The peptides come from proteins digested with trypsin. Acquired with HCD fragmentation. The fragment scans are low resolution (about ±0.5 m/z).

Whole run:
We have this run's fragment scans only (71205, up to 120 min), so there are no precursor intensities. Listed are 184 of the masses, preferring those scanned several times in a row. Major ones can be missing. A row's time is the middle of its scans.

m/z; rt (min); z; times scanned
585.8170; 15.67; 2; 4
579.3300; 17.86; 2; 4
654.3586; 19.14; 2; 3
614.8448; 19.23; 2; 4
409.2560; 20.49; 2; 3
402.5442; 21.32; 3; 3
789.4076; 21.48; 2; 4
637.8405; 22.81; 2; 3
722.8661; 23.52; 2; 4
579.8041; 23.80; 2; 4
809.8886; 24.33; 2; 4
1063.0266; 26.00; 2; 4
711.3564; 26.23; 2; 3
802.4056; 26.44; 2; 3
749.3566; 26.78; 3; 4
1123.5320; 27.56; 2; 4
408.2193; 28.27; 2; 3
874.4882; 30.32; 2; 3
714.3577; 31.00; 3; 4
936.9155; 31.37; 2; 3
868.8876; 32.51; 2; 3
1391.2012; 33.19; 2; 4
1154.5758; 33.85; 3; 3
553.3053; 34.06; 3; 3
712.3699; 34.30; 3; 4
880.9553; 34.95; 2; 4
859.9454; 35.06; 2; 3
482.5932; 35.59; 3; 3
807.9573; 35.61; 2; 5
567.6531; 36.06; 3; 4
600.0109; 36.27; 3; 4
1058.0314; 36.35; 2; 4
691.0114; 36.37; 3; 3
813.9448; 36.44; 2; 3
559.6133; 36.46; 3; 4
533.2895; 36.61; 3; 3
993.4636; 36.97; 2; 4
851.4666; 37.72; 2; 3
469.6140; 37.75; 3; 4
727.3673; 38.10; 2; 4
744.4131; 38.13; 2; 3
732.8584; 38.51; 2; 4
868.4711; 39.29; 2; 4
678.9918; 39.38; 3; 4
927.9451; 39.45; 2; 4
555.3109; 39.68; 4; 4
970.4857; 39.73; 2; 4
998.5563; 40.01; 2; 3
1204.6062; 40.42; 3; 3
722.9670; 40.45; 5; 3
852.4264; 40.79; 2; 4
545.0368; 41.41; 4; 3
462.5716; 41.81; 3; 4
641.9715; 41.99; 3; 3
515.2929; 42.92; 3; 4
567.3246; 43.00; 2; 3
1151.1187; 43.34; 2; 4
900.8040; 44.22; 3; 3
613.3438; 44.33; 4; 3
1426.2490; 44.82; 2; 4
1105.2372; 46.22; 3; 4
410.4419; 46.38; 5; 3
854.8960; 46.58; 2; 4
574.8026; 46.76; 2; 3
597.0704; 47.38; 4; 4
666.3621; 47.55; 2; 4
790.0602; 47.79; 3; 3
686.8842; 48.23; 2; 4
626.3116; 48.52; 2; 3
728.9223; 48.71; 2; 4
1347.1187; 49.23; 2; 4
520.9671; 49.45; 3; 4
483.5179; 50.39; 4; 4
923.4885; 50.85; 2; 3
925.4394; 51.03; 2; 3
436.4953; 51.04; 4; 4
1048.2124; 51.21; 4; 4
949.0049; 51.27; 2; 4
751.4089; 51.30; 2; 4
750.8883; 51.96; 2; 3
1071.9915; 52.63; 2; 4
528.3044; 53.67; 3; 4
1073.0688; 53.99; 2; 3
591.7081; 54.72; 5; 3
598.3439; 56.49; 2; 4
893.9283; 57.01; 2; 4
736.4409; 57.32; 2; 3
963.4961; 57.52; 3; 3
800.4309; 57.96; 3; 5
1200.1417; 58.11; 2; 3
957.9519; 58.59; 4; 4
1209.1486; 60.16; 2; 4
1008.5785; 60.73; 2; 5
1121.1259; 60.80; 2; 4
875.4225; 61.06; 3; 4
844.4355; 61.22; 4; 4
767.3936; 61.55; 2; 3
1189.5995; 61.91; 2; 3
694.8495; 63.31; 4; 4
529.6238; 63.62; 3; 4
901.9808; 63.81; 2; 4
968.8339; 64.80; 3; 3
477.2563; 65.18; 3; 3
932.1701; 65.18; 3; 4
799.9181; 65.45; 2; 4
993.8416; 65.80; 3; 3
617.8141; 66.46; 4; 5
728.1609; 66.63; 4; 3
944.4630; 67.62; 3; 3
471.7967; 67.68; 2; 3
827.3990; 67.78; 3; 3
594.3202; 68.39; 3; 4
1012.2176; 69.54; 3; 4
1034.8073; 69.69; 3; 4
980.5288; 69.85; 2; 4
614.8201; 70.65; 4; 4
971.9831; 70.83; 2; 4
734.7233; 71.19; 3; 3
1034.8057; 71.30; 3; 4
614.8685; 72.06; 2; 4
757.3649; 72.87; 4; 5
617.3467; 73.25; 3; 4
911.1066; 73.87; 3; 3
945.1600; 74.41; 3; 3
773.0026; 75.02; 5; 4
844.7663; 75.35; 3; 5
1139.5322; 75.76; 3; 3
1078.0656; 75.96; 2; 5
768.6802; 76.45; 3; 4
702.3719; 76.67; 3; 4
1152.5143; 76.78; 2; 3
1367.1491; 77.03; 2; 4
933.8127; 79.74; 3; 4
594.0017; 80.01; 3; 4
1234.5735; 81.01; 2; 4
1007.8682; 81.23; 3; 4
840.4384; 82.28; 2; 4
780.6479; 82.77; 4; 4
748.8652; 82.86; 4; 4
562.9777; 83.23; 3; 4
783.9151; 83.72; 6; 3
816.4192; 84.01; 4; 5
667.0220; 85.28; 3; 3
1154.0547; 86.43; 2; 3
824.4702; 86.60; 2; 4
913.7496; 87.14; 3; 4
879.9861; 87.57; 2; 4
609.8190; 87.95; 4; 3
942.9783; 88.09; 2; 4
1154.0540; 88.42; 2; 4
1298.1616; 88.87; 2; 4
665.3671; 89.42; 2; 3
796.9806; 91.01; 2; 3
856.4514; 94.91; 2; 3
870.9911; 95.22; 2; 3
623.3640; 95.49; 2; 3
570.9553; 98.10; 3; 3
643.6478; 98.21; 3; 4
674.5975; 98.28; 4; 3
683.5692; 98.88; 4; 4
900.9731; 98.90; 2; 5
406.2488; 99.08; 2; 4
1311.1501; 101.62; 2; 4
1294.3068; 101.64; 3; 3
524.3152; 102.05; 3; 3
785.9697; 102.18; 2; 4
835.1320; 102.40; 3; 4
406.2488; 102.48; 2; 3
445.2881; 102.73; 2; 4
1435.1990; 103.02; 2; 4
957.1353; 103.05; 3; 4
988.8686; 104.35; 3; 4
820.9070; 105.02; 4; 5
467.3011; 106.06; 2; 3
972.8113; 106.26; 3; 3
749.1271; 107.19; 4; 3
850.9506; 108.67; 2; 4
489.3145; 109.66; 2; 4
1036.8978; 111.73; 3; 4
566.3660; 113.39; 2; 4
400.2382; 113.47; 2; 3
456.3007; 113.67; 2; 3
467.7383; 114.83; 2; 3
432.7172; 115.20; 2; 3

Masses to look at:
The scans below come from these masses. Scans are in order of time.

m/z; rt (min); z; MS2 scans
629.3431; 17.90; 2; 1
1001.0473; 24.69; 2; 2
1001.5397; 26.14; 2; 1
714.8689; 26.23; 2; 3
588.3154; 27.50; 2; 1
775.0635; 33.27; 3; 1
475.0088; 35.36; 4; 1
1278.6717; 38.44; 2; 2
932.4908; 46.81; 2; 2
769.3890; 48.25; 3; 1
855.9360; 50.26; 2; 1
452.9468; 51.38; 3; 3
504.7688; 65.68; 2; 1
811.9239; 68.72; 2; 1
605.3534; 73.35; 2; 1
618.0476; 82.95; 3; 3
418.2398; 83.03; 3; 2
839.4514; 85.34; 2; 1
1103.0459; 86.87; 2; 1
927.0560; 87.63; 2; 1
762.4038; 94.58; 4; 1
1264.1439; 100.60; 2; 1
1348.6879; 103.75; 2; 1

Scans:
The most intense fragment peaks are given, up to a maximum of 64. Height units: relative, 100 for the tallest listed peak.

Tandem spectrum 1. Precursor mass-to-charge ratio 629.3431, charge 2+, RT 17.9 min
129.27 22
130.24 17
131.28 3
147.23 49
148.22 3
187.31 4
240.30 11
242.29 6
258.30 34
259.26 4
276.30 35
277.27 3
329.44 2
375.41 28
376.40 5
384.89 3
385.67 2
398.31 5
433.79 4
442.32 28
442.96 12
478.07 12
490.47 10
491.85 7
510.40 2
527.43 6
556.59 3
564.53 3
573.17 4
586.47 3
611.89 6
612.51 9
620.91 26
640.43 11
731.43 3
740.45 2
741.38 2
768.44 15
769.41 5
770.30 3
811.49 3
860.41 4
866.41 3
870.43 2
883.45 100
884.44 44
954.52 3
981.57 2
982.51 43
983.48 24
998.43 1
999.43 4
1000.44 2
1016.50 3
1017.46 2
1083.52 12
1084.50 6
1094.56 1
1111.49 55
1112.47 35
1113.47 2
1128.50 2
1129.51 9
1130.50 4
Fragment assignments: 129.27 = y1-H2O | 147.23 = y1 | 242.29 = b2 | 258.30 = y2-H2O | 276.30 = y2 | 375.41 = y3 | 376.40 = y3 13C | 398.31 = b3 | 442.32 = b7 2+ | 490.47 = y4 | 510.40 = b4-NH3 | 527.43 = b4 | 612.51 = a5 | 640.43 = b5 | 731.43 = y6 | 768.44 = b6 | 769.41 = b6 13C | 860.41 = y7 | 866.41 = b7-NH3 | 883.45 = b7 | 884.44 = b7 13C | 982.51 = b8 | 983.48 = b8 13C | 1016.50 = y8 | 1017.46 = y8 13C | 1094.56 = b9-NH3 | 1111.49 = b9 | 1112.47 = b9 13C
Leading candidate: LQREIQDVEK (prob. 99%)

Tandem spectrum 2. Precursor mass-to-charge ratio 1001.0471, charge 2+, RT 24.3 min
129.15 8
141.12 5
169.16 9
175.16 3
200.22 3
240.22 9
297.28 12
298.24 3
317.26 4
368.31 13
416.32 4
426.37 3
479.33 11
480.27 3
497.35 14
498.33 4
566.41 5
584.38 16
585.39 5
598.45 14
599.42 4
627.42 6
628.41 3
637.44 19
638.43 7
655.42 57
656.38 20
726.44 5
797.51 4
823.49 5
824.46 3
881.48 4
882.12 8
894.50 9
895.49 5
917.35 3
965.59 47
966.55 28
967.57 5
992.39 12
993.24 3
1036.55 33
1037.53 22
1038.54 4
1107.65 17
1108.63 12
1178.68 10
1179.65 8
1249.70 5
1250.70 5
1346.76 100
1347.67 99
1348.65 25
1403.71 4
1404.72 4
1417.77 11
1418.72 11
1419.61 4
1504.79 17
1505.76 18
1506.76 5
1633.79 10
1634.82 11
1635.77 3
Fragment assignments: 141.12 = a2 | 169.16 = b2 | 175.16 = y1 | 240.22 = b3 | 317.26 = y3 | 368.31 = b4 | 479.33 = b5-H2O | 497.35 = b5 | 498.33 = b5 13C | 566.41 = b6-H2O | 584.38 = b6 | 585.39 = b6 13C | 598.45 = y6 | 599.42 = y6 13C | 627.42 = a7 | 637.44 = b7-H2O | 655.42 = b7 | 656.38 = b7 13C | 726.44 = y7 | 797.51 = y8 | 823.49 = b9 | 824.46 = b9 13C | 881.48 = y19 2+ | 894.50 = b10 | 895.49 = b10 13C | 917.35 = y20 2+ | 965.59 = y10 or b11 | 992.39 = p-H2O 2+ | 1036.55 = y11 or b12 | 1107.65 = y12 | 1108.63 = y12 13C | 1178.68 = y13 | 1179.65 = y13 13C | 1249.70 = y14 | 1250.70 = y14 13C | 1346.76 = y15 | 1347.67 = y15 13C | 1403.71 = b16 | 1404.72 = b16 13C | 1417.77 = y16 | 1418.72 = y16 13C | 1504.79 = y17 | 1505.76 = y17 13C | 1633.79 = y18 | 1634.82 = y18 13C
Leading candidate: APAKESAPAAAAPAAQPALAAR (prob. 99%)

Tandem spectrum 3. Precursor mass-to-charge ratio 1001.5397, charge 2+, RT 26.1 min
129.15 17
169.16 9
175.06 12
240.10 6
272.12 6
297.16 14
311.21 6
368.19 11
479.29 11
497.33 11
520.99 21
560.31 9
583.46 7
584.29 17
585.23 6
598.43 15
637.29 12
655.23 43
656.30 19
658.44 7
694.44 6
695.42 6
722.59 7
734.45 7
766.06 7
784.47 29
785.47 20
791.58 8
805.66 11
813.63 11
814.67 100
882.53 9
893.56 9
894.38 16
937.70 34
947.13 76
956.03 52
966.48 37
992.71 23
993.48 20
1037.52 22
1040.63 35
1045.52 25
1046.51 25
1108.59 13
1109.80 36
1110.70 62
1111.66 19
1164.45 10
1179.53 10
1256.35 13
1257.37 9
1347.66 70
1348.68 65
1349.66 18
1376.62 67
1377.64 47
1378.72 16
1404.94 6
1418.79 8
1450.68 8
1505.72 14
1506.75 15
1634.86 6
Relative to scan 2, this peptide measures about 0.99 Da heavier. Recurring here: scan 2's b3, b4, b5, b6, b7, b10, y1 and y6.
Fragment assignments: 169.16 = b2 | 175.06 = y1 | 240.10 = b3 | 368.19 = b4 | 479.29 = b5-H2O | 497.33 = b5 | 584.29 = b6 | 585.23 = b6 13C | 598.43 = y6 | 637.29 = b7-H2O | 655.23 = b7 | 656.30 = b7 13C | 734.45 = b8-H2O | 894.38 = b10 | 966.48 = y10 | 992.71 = p-H2O 2+ | 1037.52 = y11 | 1108.59 = y12 | 1179.53 = y13 | 1347.66 = y15 | 1348.68 = y15 13C | 1404.94 = b16 | 1418.79 = y16 | 1505.72 = y17 | 1506.75 = y17 13C | 1634.86 = y18
Leading candidate: APAKESAPAAAAPAAQ(+0.98)PALAAR (prob. 95%)

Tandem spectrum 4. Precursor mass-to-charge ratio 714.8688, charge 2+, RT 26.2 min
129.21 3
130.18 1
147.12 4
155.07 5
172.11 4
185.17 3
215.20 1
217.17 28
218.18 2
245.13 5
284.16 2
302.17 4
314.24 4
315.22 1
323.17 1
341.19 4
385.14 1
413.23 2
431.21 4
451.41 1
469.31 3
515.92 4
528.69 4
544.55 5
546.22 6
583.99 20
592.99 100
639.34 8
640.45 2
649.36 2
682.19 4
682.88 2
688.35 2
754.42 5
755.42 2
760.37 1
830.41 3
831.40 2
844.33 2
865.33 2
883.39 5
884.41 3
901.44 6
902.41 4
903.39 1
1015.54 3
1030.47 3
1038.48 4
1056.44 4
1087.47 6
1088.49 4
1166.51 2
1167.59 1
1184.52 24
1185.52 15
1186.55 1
Fragment assignments: 147.12 = y1 | 217.17 = a2 | 245.13 = b2 | 284.16 = y2 | 314.24 = a3 | 323.17 = y3-H2O | 341.19 = y3 | 469.31 = y4 | 515.92 = y9 2+ | 546.22 = b5 | 583.99 = y11-H2O 2+ | 592.99 = y11 2+ | 639.34 = y6 | 640.45 = y6 13C | 754.42 = y7 | 755.42 = y7 13C | 883.39 = y8 | 884.41 = y8 13C | 1030.47 = y9 | 1087.47 = y10 | 1088.49 = b10 | 1166.51 = y11-H2O | 1184.52 = y11 | 1185.52 = y11 13C
Leading candidate: MIPGFEDGIKGHK (prob. 99%)

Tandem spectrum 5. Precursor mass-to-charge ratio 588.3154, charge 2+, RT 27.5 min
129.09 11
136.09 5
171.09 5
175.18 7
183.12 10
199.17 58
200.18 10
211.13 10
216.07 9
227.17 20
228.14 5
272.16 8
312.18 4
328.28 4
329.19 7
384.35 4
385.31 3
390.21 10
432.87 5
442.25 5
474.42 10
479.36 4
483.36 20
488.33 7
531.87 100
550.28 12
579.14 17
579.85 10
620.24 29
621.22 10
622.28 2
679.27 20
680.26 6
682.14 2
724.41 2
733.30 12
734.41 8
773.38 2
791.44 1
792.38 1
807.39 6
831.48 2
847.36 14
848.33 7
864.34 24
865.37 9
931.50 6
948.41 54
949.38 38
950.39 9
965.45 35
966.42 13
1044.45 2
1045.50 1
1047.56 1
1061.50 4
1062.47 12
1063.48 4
Fragment assignments: 175.18 = y1 | 183.12 = a2 | 211.13 = b2 | 272.16 = y2 | 312.18 = b3 | 432.87 = y7 2+ | 474.42 = y8-H2O 2+ | 479.36 = b5-H2O | 483.36 = y8 2+ | 531.87 = y9 2+ | 550.28 = y4 | 579.14 = p-H2O 2+ | 679.27 = y5 | 680.26 = y5 13C | 773.38 = b7 | 807.39 = y6 | 847.36 = y7-NH3 | 848.33 = y7-NH3 13C | 864.34 = y7 | 865.37 = y7 13C | 948.41 = y8-NH3 | 949.38 = y8-NH3 13C | 965.45 = y8 | 966.42 = y8 13C | 1044.45 = y9-H2O | 1062.47 = y9 | 1063.48 = y9 13C
Leading candidate: LPTGKEFMPR (prob. 99%)

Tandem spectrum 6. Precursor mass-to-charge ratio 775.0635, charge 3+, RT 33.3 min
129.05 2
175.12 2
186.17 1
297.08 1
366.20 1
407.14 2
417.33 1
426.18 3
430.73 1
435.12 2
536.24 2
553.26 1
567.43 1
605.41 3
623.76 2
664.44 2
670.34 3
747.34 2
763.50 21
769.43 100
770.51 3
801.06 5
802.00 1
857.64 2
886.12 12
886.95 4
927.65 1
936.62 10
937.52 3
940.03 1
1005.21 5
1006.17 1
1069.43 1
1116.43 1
Fragment assignments: 426.18 = b8 2+ | 435.12 = b4-NH3 | 536.24 = b5-NH3 | 670.34 = y18 3+ | 769.43 = p-H2O 3+ | 801.06 = y14 2+ | 886.12 = y16 2+ | 936.62 = y17 2+ | 1005.21 = y18 2+
Leading candidate: QGEHTGIQLILSGEESQRGQR (prob. 99%)

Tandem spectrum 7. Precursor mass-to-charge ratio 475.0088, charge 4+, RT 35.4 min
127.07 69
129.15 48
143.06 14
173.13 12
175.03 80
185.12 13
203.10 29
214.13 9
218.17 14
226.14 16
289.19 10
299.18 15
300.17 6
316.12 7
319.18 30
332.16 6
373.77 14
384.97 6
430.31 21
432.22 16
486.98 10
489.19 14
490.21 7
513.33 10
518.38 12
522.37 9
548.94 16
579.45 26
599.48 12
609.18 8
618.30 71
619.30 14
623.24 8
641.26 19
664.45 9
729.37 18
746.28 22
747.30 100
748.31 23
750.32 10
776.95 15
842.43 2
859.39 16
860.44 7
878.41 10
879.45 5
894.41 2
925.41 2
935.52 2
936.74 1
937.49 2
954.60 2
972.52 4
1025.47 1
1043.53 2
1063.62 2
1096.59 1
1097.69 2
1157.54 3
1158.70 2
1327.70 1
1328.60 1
Fragment assignments: 173.13 = b3 2+ | 175.03 = y1 | 289.19 = y2 | 373.77 = y6 2+ | 430.31 = y7 2+ | 486.98 = y8 2+ | 489.19 = y4 | 513.33 = y9-H2O 2+ | 518.38 = y14 3+ | 522.37 = y9 2+ | 579.45 = y10 2+ | 599.48 = y16 3+ | 618.30 = y5 | 619.30 = y5 13C | 623.24 = b6-H2O | 641.26 = b6 | 664.45 = y12 2+ | 729.37 = y6-NH3 | 746.28 = y6 | 776.95 = y14 2+ | 859.39 = y7 | 860.44 = y7 13C | 925.41 = b9 | 972.52 = y8 | 1043.53 = y9 | 1157.54 = y10 | 1158.70 = y10 13C | 1327.70 = y12
Leading candidate: TDKPQAVNALLKEAENR (prob. 99%)

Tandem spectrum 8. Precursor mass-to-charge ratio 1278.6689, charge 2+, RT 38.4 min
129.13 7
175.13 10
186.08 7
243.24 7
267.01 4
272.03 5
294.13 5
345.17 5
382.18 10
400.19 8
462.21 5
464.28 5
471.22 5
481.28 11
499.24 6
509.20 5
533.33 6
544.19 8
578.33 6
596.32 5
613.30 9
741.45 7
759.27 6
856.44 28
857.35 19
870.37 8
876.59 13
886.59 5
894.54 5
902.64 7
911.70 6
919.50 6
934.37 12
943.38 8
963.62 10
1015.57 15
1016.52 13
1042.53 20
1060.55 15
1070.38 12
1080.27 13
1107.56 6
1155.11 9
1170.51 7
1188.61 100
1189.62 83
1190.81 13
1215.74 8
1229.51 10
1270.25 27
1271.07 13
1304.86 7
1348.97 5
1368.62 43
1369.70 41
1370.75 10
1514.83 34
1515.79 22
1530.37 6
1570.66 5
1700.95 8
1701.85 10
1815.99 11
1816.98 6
Fragment assignments: 175.13 = y1 | 186.08 = b2 | 345.17 = y3 | 382.18 = b4-H2O | 400.19 = b4 | 471.22 = a5 | 481.28 = b5-H2O | 499.24 = b5 | 533.33 = y5 | 596.32 = b6-NH3 | 613.30 = b6 | 741.45 = b7 | 856.44 = b8 | 857.35 = b8 13C | 876.59 = y8 | 943.38 = b9 | 963.62 = y9 | 1042.53 = b10 | 1188.61 = y11 | 1189.62 = y11 13C | 1368.62 = b13 | 1369.70 = b13 13C | 1514.83 = y14 | 1515.79 = y14 13C | 1700.95 = y16 | 1701.85 = y16 13C | 1815.99 = y17 | 1816.98 = y17 13C
Leading candidate: ANITVNKN(+0.98)SVPNDPKSPFVTSGIR (prob. 98%)

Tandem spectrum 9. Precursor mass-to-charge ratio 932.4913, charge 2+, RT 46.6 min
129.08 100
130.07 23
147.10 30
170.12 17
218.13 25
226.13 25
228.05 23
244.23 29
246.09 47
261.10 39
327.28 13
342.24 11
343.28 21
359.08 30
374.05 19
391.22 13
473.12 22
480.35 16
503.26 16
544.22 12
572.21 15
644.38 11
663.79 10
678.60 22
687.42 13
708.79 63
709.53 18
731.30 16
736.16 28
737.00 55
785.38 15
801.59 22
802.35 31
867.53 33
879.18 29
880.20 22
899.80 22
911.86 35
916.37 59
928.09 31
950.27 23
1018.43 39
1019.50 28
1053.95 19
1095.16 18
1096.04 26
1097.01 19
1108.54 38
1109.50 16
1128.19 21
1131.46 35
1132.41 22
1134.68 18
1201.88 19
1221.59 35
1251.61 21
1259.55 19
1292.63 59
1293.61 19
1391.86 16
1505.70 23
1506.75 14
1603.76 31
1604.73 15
Fragment assignments: 129.08 = y1-H2O | 147.10 = y1 | 218.13 = a2 | 228.05 = b2-H2O | 246.09 = y2 | 343.28 = y3 | 359.08 = b3 | 473.12 = b4 | 480.35 = y4 | 544.22 = a5 | 572.21 = b5 | 687.42 = y13-H2O 2+ | 1108.54 = y10 | 1109.50 = y10 13C | 1221.59 = y11 | 1292.63 = y12 | 1293.61 = y12 13C | 1505.70 = y14 | 1506.75 = y14 13C
Leading candidate: NMINVALNN(+0.98)GTLQHPVK (prob. 75%) or NMINVALNNGTLQ(+0.98)HPVK (prob. 15%) or NMINVALN(+0.98)NGTLQHPVK (prob. 10%)

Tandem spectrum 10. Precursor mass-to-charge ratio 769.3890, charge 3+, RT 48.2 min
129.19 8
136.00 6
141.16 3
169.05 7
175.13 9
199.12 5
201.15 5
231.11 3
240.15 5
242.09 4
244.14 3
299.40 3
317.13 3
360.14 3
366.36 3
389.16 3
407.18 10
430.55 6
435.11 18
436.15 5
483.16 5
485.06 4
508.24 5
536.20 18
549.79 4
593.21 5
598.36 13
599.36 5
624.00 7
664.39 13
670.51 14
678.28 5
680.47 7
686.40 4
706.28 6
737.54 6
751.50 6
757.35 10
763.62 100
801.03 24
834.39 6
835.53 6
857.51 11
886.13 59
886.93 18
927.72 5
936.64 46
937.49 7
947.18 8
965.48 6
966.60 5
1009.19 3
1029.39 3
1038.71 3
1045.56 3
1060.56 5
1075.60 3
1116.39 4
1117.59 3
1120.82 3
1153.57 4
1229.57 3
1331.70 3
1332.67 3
Relative to scan 6, the neutral mass is about 17.02 Da lighter. Recurring here: that scan's y14 2+, y16 2+, y17 2+ and y18 3+.
Fragment assignments: 169.05 = b2 | 175.13 = y1 | 360.14 = y3 | 366.36 = y6 2+ | 407.18 = a4 | 435.11 = b4 | 436.15 = b4 13C | 536.20 = b5 | 593.21 = b6 | 664.39 = y18-H2O 3+ | 670.51 = y18 3+ | 678.28 = a7 | 680.47 = y12 2+ | 706.28 = b7 | 763.62 = p-H2O 3+ | 801.03 = y14 2+ | 834.39 = b8 | 857.51 = y15 2+ | 886.13 = y16 2+ | 936.64 = y17 2+ | 1060.56 = b10 | 1229.57 = y11-NH3
Leading candidate: (-17.03)-QGEHTGIQLILSGEESQRGQR (prob. 99%)

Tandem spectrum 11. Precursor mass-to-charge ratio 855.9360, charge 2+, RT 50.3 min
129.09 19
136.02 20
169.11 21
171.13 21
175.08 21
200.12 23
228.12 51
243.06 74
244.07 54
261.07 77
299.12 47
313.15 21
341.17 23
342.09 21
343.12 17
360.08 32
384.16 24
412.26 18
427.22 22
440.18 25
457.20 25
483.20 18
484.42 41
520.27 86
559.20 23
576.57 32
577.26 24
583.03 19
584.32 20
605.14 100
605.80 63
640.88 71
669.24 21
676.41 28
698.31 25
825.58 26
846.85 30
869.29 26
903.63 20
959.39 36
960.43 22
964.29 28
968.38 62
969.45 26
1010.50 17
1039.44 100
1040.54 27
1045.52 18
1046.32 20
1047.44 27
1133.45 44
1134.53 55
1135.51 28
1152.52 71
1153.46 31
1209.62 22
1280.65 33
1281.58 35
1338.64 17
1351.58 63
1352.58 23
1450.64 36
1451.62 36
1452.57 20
Fragment assignments: 243.06 = y3-H2O | 261.07 = y3 | 360.08 = y4 | 440.18 = b4-NH3 | 457.20 = b4 | 520.27 = b10 2+ | 559.20 = y7 | 640.88 = b13 2+ | 669.24 = b6 | 676.41 = b14 2+ | 846.85 = p-H2O 2+ | 869.29 = b8 | 968.38 = b9 | 969.45 = b9 13C | 1039.44 = b10 | 1040.54 = b10 13C | 1134.53 = b11-H2O | 1152.52 = b11 | 1153.46 = b11 13C | 1209.62 = b12 | 1280.65 = b13 | 1351.58 = b14 | 1352.58 = b14 13C | 1450.64 = b15 | 1451.62 = b15 13C
Leading candidate: KDVNPDEAVAIGAAVQGG (prob. 99%)

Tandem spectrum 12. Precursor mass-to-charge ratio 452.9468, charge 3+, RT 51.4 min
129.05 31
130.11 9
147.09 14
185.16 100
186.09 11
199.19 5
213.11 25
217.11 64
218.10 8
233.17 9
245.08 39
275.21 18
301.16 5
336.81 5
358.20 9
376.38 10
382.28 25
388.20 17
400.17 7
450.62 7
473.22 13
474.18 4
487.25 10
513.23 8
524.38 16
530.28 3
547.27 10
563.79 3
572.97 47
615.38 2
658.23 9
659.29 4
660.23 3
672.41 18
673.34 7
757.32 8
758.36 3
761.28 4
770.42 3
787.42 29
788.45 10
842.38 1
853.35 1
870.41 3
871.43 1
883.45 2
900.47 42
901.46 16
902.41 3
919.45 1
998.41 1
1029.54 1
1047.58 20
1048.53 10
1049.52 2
Fragment assignments: 129.05 = y1-H2O | 147.09 = y1 | 185.16 = a2 | 213.11 = b2 | 275.21 = y2 | 336.81 = y6 2+ | 382.28 = y10 3+ | 388.20 = y3 | 450.62 = y8 2+ | 487.25 = y4 | 524.38 = y9 2+ | 563.79 = y10-H2O 2+ | 572.97 = y10 2+ | 615.38 = y5 | 672.41 = y6 | 673.34 = y6 13C | 770.42 = y7-NH3 | 787.42 = y7 | 788.45 = y7 13C | 870.41 = b8 | 871.43 = b8 13C | 883.45 = y8-NH3 | 900.47 = y8 | 901.46 = y8 13C | 1047.58 = y9 | 1048.53 = y9 13C
Leading candidate: LVPFLDGQVIKK (prob. 99%)

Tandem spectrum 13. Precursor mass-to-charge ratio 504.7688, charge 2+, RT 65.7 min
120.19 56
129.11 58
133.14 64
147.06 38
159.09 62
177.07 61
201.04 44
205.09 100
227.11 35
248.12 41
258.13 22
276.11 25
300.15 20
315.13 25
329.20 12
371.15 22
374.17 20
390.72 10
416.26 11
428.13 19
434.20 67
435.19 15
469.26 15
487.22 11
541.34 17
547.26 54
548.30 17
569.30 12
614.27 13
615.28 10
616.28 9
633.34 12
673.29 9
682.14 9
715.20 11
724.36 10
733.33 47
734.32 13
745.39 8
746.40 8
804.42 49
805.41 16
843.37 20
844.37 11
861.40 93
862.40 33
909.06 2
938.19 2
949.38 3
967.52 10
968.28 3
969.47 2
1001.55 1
Fragment assignments: 129.11 = y1-H2O | 147.06 = y1 | 159.09 = Imm-W | 177.07 = a2 | 205.09 = b2 | 248.12 = y2 or a3 | 258.13 = b3-H2O | 276.11 = b3 | 416.26 = y3-H2O | 434.20 = y3 | 435.19 = y3 13C | 547.26 = y4 | 548.30 = y4 13C | 733.33 = y5 | 734.32 = y5 13C | 804.42 = y6 | 805.41 = y6 13C | 843.37 = y7-H2O | 861.40 = y7
Leading candidate: FGAWLWTK (prob. 99%)

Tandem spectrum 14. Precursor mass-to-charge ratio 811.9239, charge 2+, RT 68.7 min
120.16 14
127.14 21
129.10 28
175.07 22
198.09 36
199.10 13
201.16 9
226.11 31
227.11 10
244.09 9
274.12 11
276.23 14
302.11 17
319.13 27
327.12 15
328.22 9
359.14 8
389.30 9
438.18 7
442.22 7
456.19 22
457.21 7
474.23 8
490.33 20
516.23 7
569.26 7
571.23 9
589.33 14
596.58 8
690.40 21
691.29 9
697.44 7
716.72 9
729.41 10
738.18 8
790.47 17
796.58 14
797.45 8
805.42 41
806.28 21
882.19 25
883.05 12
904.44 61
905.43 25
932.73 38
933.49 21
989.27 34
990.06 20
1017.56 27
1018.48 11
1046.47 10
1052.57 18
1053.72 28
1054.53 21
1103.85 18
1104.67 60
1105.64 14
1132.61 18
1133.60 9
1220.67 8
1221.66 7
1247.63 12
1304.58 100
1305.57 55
Fragment assignments: 175.07 = y1 | 276.23 = y2 | 302.11 = b2-NH3 | 319.13 = b2 | 359.14 = b3-NH3 | 389.30 = y3 | 474.23 = b4-NH3 | 490.33 = y4 | 571.23 = y5-H2O | 589.33 = y5 | 690.40 = y6 | 738.18 = y13 2+ | 805.42 = y7 | 806.28 = y7 13C | 904.44 = y8 | 905.43 = y8 13C | 1017.56 = y9 | 1018.48 = y9 13C | 1132.61 = y10 | 1247.63 = y11 | 1304.58 = y12 | 1305.57 = y12 13C
Leading candidate: FK(+43.01)GDDIVDTVTLTR (prob. 65%) or (+43.01)-FKGDDIVDTVTLTR (prob. 25%)

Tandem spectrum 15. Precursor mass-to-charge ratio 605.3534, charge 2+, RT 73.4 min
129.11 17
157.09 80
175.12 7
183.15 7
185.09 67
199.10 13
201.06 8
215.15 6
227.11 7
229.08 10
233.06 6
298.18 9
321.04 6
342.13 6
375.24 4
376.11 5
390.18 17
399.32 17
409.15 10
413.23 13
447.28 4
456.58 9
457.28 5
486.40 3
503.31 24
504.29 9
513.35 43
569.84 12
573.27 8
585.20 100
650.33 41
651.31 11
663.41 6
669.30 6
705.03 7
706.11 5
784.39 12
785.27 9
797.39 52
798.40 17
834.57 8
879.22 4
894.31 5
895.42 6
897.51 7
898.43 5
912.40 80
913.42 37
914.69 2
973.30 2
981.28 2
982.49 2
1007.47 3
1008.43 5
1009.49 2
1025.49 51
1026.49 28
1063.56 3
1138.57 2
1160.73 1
Fragment assignments: 129.11 = y1-H2O | 157.09 = a2 | 185.09 = b2 | 298.18 = b3 | 390.18 = y3 | 399.32 = y6 2+ | 413.23 = b4 | 456.58 = y7 2+ | 503.31 = y4 | 504.29 = y4 13C | 513.35 = y8 2+ | 569.84 = y9 2+ | 650.33 = y5 | 651.31 = y5 13C | 797.39 = y6 | 798.40 = y6 13C | 895.42 = y7-NH3 | 912.40 = y7 | 913.42 = y7 13C | 1007.47 = y8-H2O | 1008.43 = y8-NH3 | 1009.49 = y8-NH3 13C | 1025.49 = y8 | 1026.49 = y8 13C | 1063.56 = b9 | 1138.57 = y9
Leading candidate: ALLDFFLSRK (prob. 99%)

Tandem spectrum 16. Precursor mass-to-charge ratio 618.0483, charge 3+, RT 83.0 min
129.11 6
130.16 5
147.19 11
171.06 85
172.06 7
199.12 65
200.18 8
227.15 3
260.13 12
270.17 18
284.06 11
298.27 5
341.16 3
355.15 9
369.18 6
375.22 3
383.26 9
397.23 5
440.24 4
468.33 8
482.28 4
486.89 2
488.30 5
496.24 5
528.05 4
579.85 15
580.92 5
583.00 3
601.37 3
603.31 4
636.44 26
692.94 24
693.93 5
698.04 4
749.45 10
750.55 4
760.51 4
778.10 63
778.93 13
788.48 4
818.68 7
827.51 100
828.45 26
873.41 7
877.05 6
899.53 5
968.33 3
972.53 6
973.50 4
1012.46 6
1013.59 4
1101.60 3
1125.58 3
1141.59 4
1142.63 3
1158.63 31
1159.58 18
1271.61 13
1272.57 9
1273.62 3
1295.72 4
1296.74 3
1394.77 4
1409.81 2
Fragment assignments: 129.11 = y1-H2O | 147.19 = y1 | 171.06 = a2 | 199.12 = b2 | 260.13 = y2 | 270.17 = a3 | 298.27 = b3 | 355.15 = b4 | 468.33 = b5 | 486.89 = y8 2+ | 579.85 = y10 2+ | 636.44 = y11 2+ | 692.94 = y12 2+ | 749.45 = y13 2+ | 760.51 = y6 | 778.10 = y14 2+ | 827.51 = y15 2+ | 873.41 = y7 | 877.05 = y16 2+ | 972.53 = y8 | 973.50 = y8 13C | 1101.60 = y9 | 1141.59 = y10-NH3 | 1142.63 = y10-NH3 13C | 1158.63 = y10 | 1159.58 = y10 13C | 1271.61 = y11 | 1272.57 = y11 13C
Leading candidate: VVVGLLLGEVIRTNELK (prob. 99%)

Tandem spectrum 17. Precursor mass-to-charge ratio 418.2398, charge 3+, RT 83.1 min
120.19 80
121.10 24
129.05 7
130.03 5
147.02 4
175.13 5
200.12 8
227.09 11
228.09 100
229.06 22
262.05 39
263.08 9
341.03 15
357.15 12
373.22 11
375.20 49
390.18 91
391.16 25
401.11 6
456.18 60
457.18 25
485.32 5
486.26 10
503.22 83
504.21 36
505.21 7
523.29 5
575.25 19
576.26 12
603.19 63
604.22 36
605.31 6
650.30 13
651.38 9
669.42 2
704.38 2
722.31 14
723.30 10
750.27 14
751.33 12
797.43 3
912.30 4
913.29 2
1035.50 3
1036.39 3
Compared with scan 15, this peptide measures about 43.01 Da heavier. The peaks in common include that scan's y3, y4, y5, y6 and y7. Shifted by that mass: that scan's b2 to 228.09, b3 to 341.03, b4 to 456.18.
Fragment assignments: 120.19 = Imm-F | 129.05 = y1-H2O | 147.02 = y1 | 200.12 = a2 | 228.09 = b2 | 341.03 = b3 | 373.22 = y3-NH3 | 390.18 = y3 | 391.16 = y3 13C | 456.18 = b4 | 457.18 = b4 13C | 485.32 = y4-H2O | 486.26 = y4-NH3 | 503.22 = y4 | 504.21 = y4 13C | 575.25 = a5 | 603.19 = b5 | 650.30 = y5 | 722.31 = a6 | 750.27 = b6 | 797.43 = y6 | 912.30 = y7 | 913.29 = y7 13C
Leading candidate: (+43.01)-ALLDFFLSRK (prob. 90%)

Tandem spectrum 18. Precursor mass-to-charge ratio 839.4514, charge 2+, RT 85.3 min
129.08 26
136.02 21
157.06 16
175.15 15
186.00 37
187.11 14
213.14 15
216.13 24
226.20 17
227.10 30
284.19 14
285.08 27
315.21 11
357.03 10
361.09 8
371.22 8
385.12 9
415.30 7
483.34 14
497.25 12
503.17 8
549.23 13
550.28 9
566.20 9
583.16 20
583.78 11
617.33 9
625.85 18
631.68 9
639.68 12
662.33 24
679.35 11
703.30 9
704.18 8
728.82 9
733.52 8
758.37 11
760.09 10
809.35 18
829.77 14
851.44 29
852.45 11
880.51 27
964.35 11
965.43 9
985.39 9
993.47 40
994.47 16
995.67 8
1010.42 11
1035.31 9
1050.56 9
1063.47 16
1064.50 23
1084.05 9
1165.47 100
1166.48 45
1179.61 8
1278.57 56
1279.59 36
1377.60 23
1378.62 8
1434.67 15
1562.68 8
Fragment assignments: 216.13 = b2 | 227.10 = y2-NH3 | 315.21 = b3 | 497.25 = b9 2+ | 549.23 = b5 | 662.33 = b6 | 809.35 = b7 | 851.44 = y9-H2O | 852.45 = y9-H2O 13C | 880.51 = b8 | 993.47 = b9 | 994.47 = b9 13C | 1050.56 = b10 | 1165.47 = b11 | 1166.48 = b11 13C | 1278.57 = b12 | 1279.59 = b12 13C | 1377.60 = b13 | 1378.62 = b13 13C | 1434.67 = b14 | 1562.68 = b15
Leading candidate: TNVPHIFAIGDIVGQP (prob. 99%)

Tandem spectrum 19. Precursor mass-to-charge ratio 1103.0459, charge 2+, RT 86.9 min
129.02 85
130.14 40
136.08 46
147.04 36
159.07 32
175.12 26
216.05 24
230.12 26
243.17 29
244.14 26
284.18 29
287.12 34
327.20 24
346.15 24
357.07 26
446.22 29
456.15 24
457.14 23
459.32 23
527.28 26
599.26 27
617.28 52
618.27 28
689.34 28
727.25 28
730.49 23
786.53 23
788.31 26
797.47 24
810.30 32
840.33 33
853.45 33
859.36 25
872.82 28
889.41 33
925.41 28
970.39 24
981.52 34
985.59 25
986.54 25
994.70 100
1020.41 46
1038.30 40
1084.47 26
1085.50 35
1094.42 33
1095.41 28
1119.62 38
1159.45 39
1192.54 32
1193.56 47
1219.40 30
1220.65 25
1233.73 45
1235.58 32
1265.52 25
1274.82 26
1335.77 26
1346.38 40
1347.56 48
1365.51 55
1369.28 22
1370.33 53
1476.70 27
Fragment assignments: 129.02 = y1-H2O | 147.04 = y1 | 287.12 = b3 | 346.15 = y3 | 459.32 = y4 | 527.28 = b6-NH3 | 617.28 = y11 2+ | 689.34 = y6 | 730.49 = b7 | 788.31 = y7 | 859.36 = b8 | 889.41 = y8 | 1020.41 = y9 | 1094.42 = p-H2O 2+ | 1119.62 = y10 | 1233.73 = y11 | 1346.38 = y12
Leading candidate: ASQLSGWELNVMTVDDLQAK (prob. 99%)

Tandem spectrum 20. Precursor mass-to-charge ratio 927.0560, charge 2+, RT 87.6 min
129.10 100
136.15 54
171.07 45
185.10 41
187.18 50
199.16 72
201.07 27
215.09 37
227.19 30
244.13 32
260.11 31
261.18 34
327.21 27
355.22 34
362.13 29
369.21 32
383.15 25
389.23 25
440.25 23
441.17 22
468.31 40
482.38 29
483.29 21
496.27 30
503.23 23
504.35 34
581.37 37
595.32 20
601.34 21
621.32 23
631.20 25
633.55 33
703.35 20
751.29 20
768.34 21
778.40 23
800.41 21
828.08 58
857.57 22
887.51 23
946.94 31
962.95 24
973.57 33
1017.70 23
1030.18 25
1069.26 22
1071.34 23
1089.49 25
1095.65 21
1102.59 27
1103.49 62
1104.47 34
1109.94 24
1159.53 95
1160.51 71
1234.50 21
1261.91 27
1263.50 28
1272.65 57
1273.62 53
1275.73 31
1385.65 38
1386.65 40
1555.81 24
Against scan 16, the neutral mass is about 0.97 Da heavier. The peaks in common include that scan's b2, b4, b5, y2 and y14 2+.
Fragment assignments: 129.10 = y1-H2O | 171.07 = a2 | 199.16 = b2 | 260.11 = y2 | 327.21 = a4 | 355.22 = b4 | 389.23 = y3 | 440.25 = a5 | 468.31 = b5 | 504.35 = y4 | 581.37 = b6 | 778.40 = y14 2+ | 828.08 = y15 2+ | 973.57 = y8 | 1102.59 = y9 | 1159.53 = y10 | 1160.51 = y10 13C | 1272.65 = y11 | 1273.62 = y11 13C | 1385.65 = y12 | 1386.65 = y12 13C | 1555.81 = y14
Leading candidate: VVVGLLLGEVIRTN(+0.98)ELK (prob. 75%) or VVVGLLLGEVIR(+0.98)TNELK (prob. 5%)

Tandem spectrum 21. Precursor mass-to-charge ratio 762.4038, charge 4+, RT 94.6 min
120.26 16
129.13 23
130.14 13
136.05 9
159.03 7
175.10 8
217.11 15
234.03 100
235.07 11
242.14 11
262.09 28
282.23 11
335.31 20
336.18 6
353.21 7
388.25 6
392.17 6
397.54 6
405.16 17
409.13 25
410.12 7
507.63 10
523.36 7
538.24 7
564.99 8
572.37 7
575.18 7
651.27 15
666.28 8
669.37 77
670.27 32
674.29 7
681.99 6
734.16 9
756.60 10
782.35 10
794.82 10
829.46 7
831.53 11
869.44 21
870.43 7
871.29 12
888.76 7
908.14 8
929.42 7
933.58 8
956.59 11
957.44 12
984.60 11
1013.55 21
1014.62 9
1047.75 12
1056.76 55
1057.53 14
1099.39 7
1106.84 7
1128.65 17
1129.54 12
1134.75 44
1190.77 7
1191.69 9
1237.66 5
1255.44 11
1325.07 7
Fragment assignments: 136.05 = Imm-Y | 234.03 = a2 | 262.09 = b2 | 335.31 = y6 2+ | 388.25 = y3 | 409.13 = b3 | 410.12 = b3 13C | 538.24 = b4 | 564.99 = y11 2+ | 572.37 = y5 | 666.28 = b5 | 669.37 = y6 | 670.27 = y6 13C | 782.35 = y7 | 869.44 = y8 | 870.43 = y8 13C | 929.42 = y26 3+ | 956.59 = y9 | 957.44 = y18 2+ | 1013.55 = y10 | 1014.62 = y10 13C | 1047.75 = y20-H2O 2+ | 1056.76 = y20 2+ | 1128.65 = y11 | 1129.54 = y11 13C | 1134.75 = y22 2+ | 1255.44 = y24 2+
Leading candidate: NFFEQLGVPTHLSDYGLDGSSIPALLKK (prob. 99%)

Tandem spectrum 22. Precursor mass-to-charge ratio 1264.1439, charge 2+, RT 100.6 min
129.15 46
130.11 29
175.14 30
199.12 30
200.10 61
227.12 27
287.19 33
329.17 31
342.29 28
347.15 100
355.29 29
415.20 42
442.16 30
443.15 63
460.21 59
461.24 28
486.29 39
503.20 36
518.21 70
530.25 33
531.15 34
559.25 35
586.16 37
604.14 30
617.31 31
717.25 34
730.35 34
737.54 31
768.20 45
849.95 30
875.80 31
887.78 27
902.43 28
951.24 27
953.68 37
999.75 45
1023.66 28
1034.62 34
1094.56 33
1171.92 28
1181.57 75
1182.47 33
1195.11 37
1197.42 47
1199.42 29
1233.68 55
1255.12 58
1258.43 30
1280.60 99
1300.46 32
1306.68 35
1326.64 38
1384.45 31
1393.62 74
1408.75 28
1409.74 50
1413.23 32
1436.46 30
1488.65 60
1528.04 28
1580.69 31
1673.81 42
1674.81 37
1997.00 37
Fragment assignments: 175.14 = y1 | 200.10 = b2 | 329.17 = b3-H2O | 347.15 = b3 | 442.16 = b4-H2O | 443.15 = b4-NH3 | 460.21 = b4 | 530.25 = y4 | 531.15 = b5 | 1023.66 = y8 | 1034.62 = y18 2+ | 1094.56 = y9 | 1181.57 = y10 | 1182.47 = y10 13C | 1255.12 = p-H2O 2+ | 1280.60 = y11 | 1393.62 = y12 | 1997.00 = y17
Leading candidate: QAFIAPEDYVIVSADYSQIELR (prob. 98%)

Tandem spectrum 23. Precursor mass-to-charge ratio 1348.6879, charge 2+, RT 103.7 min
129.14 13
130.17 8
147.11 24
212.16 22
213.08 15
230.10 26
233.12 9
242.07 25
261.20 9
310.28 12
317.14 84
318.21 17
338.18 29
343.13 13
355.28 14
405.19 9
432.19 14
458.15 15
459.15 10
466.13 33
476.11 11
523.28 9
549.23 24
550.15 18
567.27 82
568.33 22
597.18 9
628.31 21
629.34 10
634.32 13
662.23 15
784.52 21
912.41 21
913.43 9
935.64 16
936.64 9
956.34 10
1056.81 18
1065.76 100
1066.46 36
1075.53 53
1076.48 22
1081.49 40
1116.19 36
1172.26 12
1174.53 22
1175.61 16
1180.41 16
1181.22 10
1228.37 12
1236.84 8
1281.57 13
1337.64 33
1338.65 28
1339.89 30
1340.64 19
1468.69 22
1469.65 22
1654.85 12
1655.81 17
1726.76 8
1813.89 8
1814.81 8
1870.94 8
Fragment assignments: 129.14 = y1-H2O | 147.11 = y1 | 242.07 = y2-H2O | 310.28 = a3 | 317.14 = y3 | 338.18 = b3 | 432.19 = y4 | 466.13 = b4 | 549.23 = b5-H2O | 567.27 = b5 | 568.33 = b5 13C | 628.31 = y6 | 629.34 = y6 13C | 784.52 = y7 | 912.41 = y8 | 913.43 = y8 13C | 935.64 = y16 2+ | 1065.76 = y18 2+ | 1075.53 = y9 | 1076.48 = y9 13C | 1116.19 = y19 2+ | 1174.53 = y10 | 1175.61 = y10 13C | 1236.84 = y21 2+ | 1337.64 = y11 | 1338.65 = y11 13C | 1339.89 = p-H2O 2+ | 1468.69 = y12 | 1469.65 = y12 13C | 1654.85 = y13
Leading candidate: (-17.03)-QLIQTPYGSAWMYVYQRPVDGLK (prob. 90%)

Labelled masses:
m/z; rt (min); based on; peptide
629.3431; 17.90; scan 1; LQREIQDVEK
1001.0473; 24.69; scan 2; APAKESAPAAAAPAAQPALAAR
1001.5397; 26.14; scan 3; APAKESAPAAAAPAAQ(+0.98)PALAAR
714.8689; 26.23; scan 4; MIPGFEDGIKGHK
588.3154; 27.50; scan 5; LPTGKEFMPR
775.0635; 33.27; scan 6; QGEHTGIQLILSGEESQRGQR
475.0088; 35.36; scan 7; TDKPQAVNALLKEAENR
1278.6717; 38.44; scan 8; ANITVNKN(+0.98)SVPNDPKSPFVTSGIR
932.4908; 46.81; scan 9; NMINVALNN(+0.98)GTLQHPVK (site uncertain)
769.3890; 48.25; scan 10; (-17.03)-QGEHTGIQLILSGEESQRGQR
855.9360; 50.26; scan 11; KDVNPDEAVAIGAAVQGG
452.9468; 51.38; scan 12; LVPFLDGQVIKK
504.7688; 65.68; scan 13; FGAWLWTK
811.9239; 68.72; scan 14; FK(+43.01)GDDIVDTVTLTR (site uncertain)
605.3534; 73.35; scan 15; ALLDFFLSRK
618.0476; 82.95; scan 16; VVVGLLLGEVIRTNELK
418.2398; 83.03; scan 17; (+43.01)-ALLDFFLSRK
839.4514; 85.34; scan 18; TNVPHIFAIGDIVGQP
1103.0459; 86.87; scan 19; ASQLSGWELNVMTVDDLQAK
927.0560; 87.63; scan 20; VVVGLLLGEVIRTN(+0.98)ELK (uncertain)
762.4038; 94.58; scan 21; NFFEQLGVPTHLSDYGLDGSSIPALLKK
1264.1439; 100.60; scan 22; QAFIAPEDYVIVSADYSQIELR
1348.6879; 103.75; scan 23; (-17.03)-QLIQTPYGSAWMYVYQRPVDGLK